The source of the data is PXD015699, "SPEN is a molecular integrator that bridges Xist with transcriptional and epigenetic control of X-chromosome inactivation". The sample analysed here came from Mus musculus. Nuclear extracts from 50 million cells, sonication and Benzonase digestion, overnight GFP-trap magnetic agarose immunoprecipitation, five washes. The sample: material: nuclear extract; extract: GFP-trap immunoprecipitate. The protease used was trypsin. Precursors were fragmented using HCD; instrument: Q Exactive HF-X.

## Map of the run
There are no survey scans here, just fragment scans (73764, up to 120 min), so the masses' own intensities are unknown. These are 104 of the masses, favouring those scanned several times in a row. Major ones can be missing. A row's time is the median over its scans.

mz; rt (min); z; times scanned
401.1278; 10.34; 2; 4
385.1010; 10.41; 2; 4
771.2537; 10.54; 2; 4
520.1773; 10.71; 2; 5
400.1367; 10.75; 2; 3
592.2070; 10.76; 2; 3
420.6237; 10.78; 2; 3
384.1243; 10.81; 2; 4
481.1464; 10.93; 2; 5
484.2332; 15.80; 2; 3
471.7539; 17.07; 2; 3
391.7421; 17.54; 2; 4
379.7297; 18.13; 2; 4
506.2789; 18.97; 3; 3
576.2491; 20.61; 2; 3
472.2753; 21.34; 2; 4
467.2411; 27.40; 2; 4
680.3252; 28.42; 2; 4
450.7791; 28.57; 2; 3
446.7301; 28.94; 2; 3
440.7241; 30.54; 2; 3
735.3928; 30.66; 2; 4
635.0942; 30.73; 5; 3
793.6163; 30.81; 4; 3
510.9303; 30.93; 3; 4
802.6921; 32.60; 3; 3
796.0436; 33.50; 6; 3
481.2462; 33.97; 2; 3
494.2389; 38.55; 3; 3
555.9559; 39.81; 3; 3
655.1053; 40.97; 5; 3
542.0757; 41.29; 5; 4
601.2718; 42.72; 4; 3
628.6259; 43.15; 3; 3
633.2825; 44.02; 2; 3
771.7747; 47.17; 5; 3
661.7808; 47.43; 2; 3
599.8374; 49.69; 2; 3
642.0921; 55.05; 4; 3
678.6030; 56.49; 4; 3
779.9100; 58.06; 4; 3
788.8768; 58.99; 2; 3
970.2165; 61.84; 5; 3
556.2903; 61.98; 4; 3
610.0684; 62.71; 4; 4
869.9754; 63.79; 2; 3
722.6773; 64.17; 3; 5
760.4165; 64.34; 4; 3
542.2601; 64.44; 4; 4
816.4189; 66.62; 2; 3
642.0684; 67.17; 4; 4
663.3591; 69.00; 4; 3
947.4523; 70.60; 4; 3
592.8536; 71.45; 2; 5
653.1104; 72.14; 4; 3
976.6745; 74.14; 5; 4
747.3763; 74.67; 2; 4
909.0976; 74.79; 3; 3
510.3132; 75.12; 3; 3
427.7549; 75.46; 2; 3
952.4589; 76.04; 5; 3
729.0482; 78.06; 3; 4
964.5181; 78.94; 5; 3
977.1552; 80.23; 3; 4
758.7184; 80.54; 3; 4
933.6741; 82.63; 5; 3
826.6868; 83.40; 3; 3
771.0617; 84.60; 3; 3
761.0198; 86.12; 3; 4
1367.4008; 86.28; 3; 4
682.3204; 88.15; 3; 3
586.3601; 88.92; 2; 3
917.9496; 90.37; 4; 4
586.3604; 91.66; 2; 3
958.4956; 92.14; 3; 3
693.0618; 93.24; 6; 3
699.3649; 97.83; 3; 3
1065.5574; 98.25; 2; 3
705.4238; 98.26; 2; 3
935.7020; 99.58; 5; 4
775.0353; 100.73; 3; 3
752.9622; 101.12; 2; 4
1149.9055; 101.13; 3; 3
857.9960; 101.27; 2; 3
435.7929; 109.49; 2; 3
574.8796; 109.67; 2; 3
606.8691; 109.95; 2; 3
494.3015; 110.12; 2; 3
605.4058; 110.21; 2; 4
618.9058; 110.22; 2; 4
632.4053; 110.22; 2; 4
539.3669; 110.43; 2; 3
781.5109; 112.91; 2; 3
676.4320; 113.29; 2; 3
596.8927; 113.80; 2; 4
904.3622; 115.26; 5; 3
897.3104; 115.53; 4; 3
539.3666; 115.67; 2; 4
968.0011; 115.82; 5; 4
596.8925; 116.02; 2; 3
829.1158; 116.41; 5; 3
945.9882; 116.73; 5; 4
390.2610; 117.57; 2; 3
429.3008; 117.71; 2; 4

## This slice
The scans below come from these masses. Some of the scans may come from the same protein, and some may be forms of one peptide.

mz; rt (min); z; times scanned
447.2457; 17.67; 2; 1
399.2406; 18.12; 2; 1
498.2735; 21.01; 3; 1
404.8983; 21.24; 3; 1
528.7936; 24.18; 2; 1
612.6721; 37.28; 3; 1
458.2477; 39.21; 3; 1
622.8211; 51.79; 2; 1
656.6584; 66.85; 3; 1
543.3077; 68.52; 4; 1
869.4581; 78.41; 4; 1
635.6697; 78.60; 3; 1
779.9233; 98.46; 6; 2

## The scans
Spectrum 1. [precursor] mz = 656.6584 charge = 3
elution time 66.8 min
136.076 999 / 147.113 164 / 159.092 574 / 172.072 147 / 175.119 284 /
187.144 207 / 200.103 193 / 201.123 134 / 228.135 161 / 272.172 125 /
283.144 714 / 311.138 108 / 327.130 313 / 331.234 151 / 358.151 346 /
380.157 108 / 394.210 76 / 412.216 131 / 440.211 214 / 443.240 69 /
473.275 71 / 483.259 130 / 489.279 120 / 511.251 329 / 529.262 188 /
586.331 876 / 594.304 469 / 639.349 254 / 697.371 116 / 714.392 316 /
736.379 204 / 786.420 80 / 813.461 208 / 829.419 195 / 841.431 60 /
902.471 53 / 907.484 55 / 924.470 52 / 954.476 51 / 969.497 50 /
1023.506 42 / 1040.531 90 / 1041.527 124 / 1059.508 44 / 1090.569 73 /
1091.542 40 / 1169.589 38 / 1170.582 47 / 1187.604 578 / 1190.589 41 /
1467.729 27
Identified fragments: 136.076 = imm Y; 147.113 = y1; 159.092 = imm W; 172.072 = int(GN); 228.135 = int(NL); 283.144 = a2; 311.138 = b2; 358.151 = int(WGN); 594.304 = y11²⁺; 736.379 = y14²⁺; 829.419 = y15²⁺; 1169.589 = y11-H2O; 1170.582 = y11-NH3; 1187.604 = y11
Call: YFWGNLPGMNRPVMASK [0.90]
From: DNA (cytosine-5)-methyltransferase 3B (Dnmt3b, O88509) (or a close relative)

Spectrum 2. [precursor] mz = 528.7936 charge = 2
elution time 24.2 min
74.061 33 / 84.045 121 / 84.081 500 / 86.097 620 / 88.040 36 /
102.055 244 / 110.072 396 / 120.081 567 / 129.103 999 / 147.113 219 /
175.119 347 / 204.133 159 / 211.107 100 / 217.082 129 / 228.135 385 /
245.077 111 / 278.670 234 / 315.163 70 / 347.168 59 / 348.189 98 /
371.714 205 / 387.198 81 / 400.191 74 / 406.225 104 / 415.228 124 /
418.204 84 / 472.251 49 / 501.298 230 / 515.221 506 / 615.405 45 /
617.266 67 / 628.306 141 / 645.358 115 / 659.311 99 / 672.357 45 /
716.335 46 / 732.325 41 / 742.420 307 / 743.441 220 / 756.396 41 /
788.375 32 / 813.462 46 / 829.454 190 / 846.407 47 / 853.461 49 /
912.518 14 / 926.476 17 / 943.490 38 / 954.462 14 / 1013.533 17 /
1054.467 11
Identified fragments: 84.081 = imm K-NH3; 86.097 = imm L/I; 88.040 = imm D; 129.103 = y1-H2O; 147.113 = y1; 204.133 = y2; 211.107 = b2-NH3; 228.135 = b2; 315.163 = b3; 371.714 = y7²⁺; 406.225 = y8-H2O²⁺; 415.228 = y8²⁺; 472.251 = y9²⁺; 645.358 = y6; 742.420 = y7; 829.454 = y8; 853.461 = b8; 926.476 = y9-NH3; 943.490 = y9
Call: LNSPIGRDGK [0.99]
From: DNA-directed RNA polymerase II subunit RPB2 (Polr2b, Q8CFI7)
Another precursor seems to contribute: RQDDIKDESSEFSSHSNK (4+), giving 348.189 = y3; 400.191 = b3; 515.221 = b4; 628.306 = b5; 659.311 = y6; 756.396 = b6

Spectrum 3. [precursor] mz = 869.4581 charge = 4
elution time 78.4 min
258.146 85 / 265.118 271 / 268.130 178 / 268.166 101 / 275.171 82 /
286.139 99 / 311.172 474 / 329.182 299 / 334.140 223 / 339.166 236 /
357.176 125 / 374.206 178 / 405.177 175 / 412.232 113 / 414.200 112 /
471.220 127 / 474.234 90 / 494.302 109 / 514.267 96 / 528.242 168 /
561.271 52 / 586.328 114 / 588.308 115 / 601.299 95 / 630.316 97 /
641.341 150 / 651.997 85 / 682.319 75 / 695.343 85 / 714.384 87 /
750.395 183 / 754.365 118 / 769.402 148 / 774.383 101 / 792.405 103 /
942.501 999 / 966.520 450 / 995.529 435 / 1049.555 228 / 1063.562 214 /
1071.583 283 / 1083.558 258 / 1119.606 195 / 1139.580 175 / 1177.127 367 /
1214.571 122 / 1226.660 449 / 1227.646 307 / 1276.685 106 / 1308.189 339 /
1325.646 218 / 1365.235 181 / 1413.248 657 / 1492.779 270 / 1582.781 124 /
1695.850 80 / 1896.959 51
Identified fragments: 258.146 = y2-NH3; 265.118 = int(TY); 275.171 = y2; 311.172 = b3-H2O; 329.182 = b3; 374.206 = int(PLY); 412.232 = y3; 474.234 = b4-H2O; 561.271 = b5-H2O; 588.308 = int(PLYVD); 641.341 = y5; 769.402 = y6; 942.501 = y24³⁺; 1049.555 = y27³⁺; 1119.606 = y19²⁺; 1139.580 = y9; 1177.127 = y20²⁺; 1226.660 = y21²⁺; 1308.189 = y22²⁺; 1325.646 = y11; 1413.248 = y24²⁺; 1582.781 = y13; 1695.850 = y14
Call: NLTYSAPLYVDITKTVIKEGEEQLQTQHQK [0.90]
From: DNA-directed RNA polymerase II subunit RPB2 (Polr2b, Q8CFI7)

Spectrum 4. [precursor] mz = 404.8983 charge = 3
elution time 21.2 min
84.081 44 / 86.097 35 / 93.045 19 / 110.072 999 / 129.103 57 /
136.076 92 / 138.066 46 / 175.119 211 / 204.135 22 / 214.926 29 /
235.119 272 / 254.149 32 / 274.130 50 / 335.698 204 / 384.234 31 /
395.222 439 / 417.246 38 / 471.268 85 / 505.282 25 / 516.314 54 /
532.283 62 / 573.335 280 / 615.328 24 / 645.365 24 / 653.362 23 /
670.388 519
Compared with scan 2, this peptide measures about 156.10 Da heavier. The peaks in common include that scan's y2 and y6. Shifted by that mass: scan 2's b2 to 384.234 (b3 here), b3 to 471.268 (b4 here).
Identified fragments: 84.081 = imm K-NH3; 86.097 = imm L/I; 129.103 = y1-H2O; 204.135 = y2; 384.234 = b3; 471.268 = b4; 505.282 = b9²⁺; 532.283 = y5; 645.365 = y6
Call: RLNSPIGRDGK [0.90]
From: DNA-directed RNA polymerase II subunit RPB2 (Polr2b, Q8CFI7)
Another precursor seems to contribute: HPGVLER (2+), giving 175.119 = y1; 235.119 = b2; 417.246 = y3; 516.314 = y4; 573.335 = y5; 670.388 = y6

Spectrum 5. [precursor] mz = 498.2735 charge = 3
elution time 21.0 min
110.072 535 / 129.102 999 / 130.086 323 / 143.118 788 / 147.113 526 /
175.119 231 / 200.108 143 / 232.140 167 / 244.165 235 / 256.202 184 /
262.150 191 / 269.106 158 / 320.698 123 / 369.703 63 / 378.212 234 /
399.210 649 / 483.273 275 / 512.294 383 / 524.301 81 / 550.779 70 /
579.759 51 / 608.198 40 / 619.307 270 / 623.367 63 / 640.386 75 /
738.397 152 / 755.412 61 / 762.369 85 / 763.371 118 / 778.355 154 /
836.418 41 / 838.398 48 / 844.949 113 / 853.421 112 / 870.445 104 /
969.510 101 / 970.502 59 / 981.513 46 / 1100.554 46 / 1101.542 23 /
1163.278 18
Identified fragments: 110.072 = imm H; 175.119 = y1; 200.108 = y3²⁺; 256.202 = b2; 262.150 = y2; 269.106 = int(HM); 320.698 = y5²⁺; 369.703 = b6²⁺; 378.212 = y6²⁺; 399.210 = y3; 512.294 = y4; 524.301 = b4; 550.779 = y9²⁺; 619.307 = y10²⁺; 623.367 = b5; 640.386 = y5; 738.397 = b6; 755.412 = y6; 853.421 = b7; 870.445 = y7; 969.510 = y8; 981.513 = b8; 1100.554 = y9
Call: LK[Methyl]HMVDDKIHSR [0.85]
From: DNA-directed RNA polymerase II subunit RPB2 (Polr2b, Q8CFI7)

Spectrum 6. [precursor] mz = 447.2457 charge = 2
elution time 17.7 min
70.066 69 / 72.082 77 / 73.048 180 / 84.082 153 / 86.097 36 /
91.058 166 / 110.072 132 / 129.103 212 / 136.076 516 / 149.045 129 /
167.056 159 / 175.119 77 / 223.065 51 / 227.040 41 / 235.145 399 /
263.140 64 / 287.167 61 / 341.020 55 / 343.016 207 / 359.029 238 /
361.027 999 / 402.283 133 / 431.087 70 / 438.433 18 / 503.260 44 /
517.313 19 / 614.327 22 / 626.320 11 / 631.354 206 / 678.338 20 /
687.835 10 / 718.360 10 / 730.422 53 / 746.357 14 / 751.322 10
Identified fragments: 72.082 = imm V; 84.082 = imm K-NH3; 129.103 = y1-H2O; 136.076 = imm Y; 235.145 = a2; 263.140 = b2; 402.283 = y3; 517.313 = y4; 614.327 = y5-NH3; 631.354 = y5; 730.422 = y6
Call: YVNDVRK [0.98]
From: DNA (cytosine-5)-methyltransferase 3B (Dnmt3b, O88509)

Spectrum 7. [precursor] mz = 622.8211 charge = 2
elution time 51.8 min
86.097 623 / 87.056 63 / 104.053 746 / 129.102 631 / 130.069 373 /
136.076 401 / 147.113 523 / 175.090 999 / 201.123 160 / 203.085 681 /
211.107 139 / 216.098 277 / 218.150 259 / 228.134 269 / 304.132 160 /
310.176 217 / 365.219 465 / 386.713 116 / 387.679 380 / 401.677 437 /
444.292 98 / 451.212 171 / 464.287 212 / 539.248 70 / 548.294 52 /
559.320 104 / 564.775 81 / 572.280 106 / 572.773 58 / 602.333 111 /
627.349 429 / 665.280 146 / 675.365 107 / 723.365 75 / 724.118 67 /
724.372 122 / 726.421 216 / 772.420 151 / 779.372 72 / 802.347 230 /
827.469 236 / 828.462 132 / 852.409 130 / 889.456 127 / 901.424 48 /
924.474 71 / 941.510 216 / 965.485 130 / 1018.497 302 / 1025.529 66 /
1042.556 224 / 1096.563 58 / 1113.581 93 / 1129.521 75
Identified fragments: 87.056 = imm N; 104.053 = imm M; 129.102 = y1-H2O; 136.076 = imm Y; 147.113 = y1; 175.090 = a2; 201.123 = y2-NH3; 203.085 = b2; 216.098 = int(TN); 218.150 = y2; 304.132 = b3; 365.219 = y3; 464.287 = y4; 548.294 = y10-H2O²⁺; 627.349 = y5; 726.421 = y6; 827.469 = y7; 941.510 = y8; 1025.529 = y9-NH3; 1042.556 = y9; 1096.563 = y10-NH3
Call: MATNTVYVFAK [0.99]
From: DNA-directed RNA polymerase II subunit RPB2 (Polr2b, Q8CFI7)

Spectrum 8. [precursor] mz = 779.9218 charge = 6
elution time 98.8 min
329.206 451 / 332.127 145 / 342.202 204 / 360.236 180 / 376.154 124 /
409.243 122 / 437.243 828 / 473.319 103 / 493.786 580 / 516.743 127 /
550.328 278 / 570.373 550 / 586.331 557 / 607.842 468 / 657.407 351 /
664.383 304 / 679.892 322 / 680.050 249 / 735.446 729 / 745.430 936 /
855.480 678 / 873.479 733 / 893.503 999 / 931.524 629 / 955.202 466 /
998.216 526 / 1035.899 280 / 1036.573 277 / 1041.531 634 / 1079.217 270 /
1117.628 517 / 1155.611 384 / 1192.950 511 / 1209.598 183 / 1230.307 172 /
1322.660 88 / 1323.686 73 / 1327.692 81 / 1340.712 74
Identified fragments: nothing assigned
Call: none found

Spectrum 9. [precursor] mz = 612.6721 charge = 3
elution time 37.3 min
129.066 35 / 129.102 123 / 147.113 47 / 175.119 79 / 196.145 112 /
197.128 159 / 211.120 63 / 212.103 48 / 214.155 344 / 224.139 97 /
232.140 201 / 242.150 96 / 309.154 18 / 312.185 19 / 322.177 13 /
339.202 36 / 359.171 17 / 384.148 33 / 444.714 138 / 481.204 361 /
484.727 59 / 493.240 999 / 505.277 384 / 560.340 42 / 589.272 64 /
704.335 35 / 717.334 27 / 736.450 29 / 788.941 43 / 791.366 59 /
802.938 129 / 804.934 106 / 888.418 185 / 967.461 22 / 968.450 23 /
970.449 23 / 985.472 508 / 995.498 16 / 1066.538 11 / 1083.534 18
Identified fragments: 175.119 = y1; 211.120 = b2-NH3; 232.140 = y2; 312.185 = b6²⁺; 359.171 = y6²⁺; 560.340 = b10²⁺; 589.272 = y5; 717.334 = y6; 736.450 = b7; 802.938 = b14²⁺; 804.934 = y14²⁺; 970.449 = y8-NH3; 1083.534 = y9-NH3
Call: ARGPIQILNRQPMEGR [0.90]
From: DNA-directed RNA polymerase II subunit RPB2 (Polr2b, Q8CFI7)

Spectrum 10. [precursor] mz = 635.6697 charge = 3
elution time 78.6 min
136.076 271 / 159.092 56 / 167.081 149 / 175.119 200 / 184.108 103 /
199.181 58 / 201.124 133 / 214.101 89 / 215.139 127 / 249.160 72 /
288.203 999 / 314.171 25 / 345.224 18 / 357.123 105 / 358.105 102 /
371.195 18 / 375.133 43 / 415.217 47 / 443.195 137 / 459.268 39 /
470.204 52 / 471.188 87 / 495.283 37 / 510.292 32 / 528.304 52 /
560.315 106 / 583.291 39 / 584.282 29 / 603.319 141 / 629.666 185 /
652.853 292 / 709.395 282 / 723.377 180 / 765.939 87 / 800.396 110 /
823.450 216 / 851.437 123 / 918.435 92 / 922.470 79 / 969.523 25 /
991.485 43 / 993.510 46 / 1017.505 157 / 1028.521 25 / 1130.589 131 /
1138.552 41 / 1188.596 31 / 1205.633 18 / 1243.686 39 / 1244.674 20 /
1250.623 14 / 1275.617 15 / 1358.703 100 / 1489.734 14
Identified fragments: 175.119 = y1; 288.203 = y2; 357.123 = b3-H2O; 358.105 = b3-NH3; 375.133 = b3; 415.217 = int(VSEV); 470.204 = b4-H2O; 471.188 = b4-NH3; 495.283 = y8²⁺; 583.291 = b5-H2O; 603.319 = y10²⁺; 629.666 = prec-H2O³⁺; 652.853 = y11²⁺; 709.395 = y12²⁺; 765.939 = y13²⁺; 800.396 = b14-H2O²⁺; 823.450 = y14²⁺; 1188.596 = y10-NH3; 1205.633 = y10
Call: QMDIIVSEVSMIRDIR [0.99]
From: DNA-directed RNA polymerase II subunit RPB2 (Polr2b, Q8CFI7)

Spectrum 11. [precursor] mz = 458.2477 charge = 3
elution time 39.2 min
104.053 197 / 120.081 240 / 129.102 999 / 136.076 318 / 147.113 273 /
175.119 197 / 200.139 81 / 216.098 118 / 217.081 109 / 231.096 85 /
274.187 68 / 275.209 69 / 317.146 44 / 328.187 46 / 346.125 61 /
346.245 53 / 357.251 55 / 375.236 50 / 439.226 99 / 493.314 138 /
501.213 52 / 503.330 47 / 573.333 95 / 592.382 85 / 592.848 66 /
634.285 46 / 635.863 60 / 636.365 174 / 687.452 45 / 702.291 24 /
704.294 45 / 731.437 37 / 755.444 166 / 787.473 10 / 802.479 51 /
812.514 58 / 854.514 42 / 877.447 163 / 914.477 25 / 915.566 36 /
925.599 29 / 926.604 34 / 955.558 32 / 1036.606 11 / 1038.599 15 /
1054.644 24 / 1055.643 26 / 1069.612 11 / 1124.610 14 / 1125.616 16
Relative to scan 7, this peptide measures about 128.09 Da heavier. Shared peaks include that scan's y1. Shifted by that mass: that scan's y2 to 346.245 (y3 here), y3 to 493.314 (y4 here), y4 to 592.382 (y5 here), y5 to 755.444 (y6 here), y6 to 854.514 (y7 here).
Identified fragments: 104.053 = imm M; 120.081 = imm F; 129.102 = y1-H2O; 136.076 = imm Y; 147.113 = y1; 275.209 = y2; 317.146 = int(TNT); 346.245 = y3; 493.314 = y4; 501.213 = b5-H2O; 592.382 = y5; 755.444 = y6; 854.514 = y7; 955.558 = y8; 1069.612 = y9
Call: MATNTVYVFAKK [0.99]
From: DNA-directed RNA polymerase II subunit RPB2 (Polr2b, Q8CFI7)

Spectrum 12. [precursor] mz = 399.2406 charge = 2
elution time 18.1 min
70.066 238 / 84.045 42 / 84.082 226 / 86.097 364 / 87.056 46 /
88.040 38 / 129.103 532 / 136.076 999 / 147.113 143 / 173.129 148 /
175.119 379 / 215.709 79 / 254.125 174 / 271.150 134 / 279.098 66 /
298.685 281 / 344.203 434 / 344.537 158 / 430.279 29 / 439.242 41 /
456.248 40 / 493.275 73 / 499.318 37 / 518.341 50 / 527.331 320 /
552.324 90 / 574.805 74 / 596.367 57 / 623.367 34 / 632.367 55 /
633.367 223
Identified fragments: 70.066 = imm P; 86.097 = imm L/I; 87.056 = a1; 175.119 = y1; 254.125 = b2-NH3; 271.150 = b2; 430.279 = y4; 439.242 = b4; 527.331 = y5; 552.324 = b5; 623.367 = b6
Call: NRPAIAR [0.99]
From: THO complex subunit 4 (Alyref, O08583) (or a close relative)

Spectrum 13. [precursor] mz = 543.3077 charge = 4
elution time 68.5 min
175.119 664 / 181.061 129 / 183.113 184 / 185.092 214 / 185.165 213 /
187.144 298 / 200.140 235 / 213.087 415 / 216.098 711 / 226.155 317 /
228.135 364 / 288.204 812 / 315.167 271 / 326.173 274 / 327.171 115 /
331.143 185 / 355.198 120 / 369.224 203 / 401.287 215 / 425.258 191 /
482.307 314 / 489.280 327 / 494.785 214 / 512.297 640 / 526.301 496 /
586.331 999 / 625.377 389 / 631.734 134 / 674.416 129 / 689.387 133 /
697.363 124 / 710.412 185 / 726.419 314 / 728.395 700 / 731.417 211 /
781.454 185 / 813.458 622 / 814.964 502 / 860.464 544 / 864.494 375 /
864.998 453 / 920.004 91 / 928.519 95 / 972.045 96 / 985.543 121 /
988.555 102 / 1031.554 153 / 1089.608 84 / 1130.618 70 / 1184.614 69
Identified fragments: 175.119 = y1; 200.140 = a3; 228.135 = b3; 288.204 = y2; 315.167 = b4; 355.198 = y6-NH3²⁺; 425.258 = y3; 512.297 = y4; 625.377 = y5; 726.419 = y6; 813.458 = y7; 814.964 = y14²⁺; 864.494 = y15²⁺; 864.998 = y15²⁺ isotope; 920.004 = y16-NH3²⁺; 928.519 = y16²⁺; 972.045 = y17²⁺; 1031.554 = y9
Call: AGVSQVLNRLTFASTLSHLR [0.99]
From: DNA-directed RNA polymerase II subunit RPB2 (Polr2b, Q8CFI7)

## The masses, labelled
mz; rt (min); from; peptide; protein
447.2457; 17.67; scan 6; YVNDVRK; Dnmt3b
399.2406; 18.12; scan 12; NRPAIAR; Alyref (or a close relative)
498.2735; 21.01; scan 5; LK[Methyl]HMVDDKIHSR; Polr2b
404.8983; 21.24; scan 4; RLNSPIGRDGK; Polr2b
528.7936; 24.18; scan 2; LNSPIGRDGK; Polr2b
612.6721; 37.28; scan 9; ARGPIQILNRQPMEGR; Polr2b
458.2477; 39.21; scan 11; MATNTVYVFAKK; Polr2b
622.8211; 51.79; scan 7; MATNTVYVFAK; Polr2b
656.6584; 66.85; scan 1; YFWGNLPGMNRPVMASK; Dnmt3b (or a close relative)
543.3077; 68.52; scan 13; AGVSQVLNRLTFASTLSHLR; Polr2b
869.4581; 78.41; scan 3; NLTYSAPLYVDITKTVIKEGEEQLQTQHQK; Polr2b
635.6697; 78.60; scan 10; QMDIIVSEVSMIRDIR; Polr2b
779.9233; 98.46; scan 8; unknown; -

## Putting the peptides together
- Scans 1 and 6: 2 peptides of DNA (cytosine-5)-methyltransferase 3B (Dnmt3b, O88509). These scans cover residues 630-636 and 740-756 of its 859 residues. 1 of the peptides could also come from a close relative.
- Scans 2, 3, 4, 5, 7, 9, 10, 11 and 13: 9 peptides of DNA-directed RNA polymerase II subunit RPB2 (Polr2b, Q8CFI7). These scans cover residues 117-146, 200-211, 464-494, 593-608 and 1051-1078 of its 1174 residues.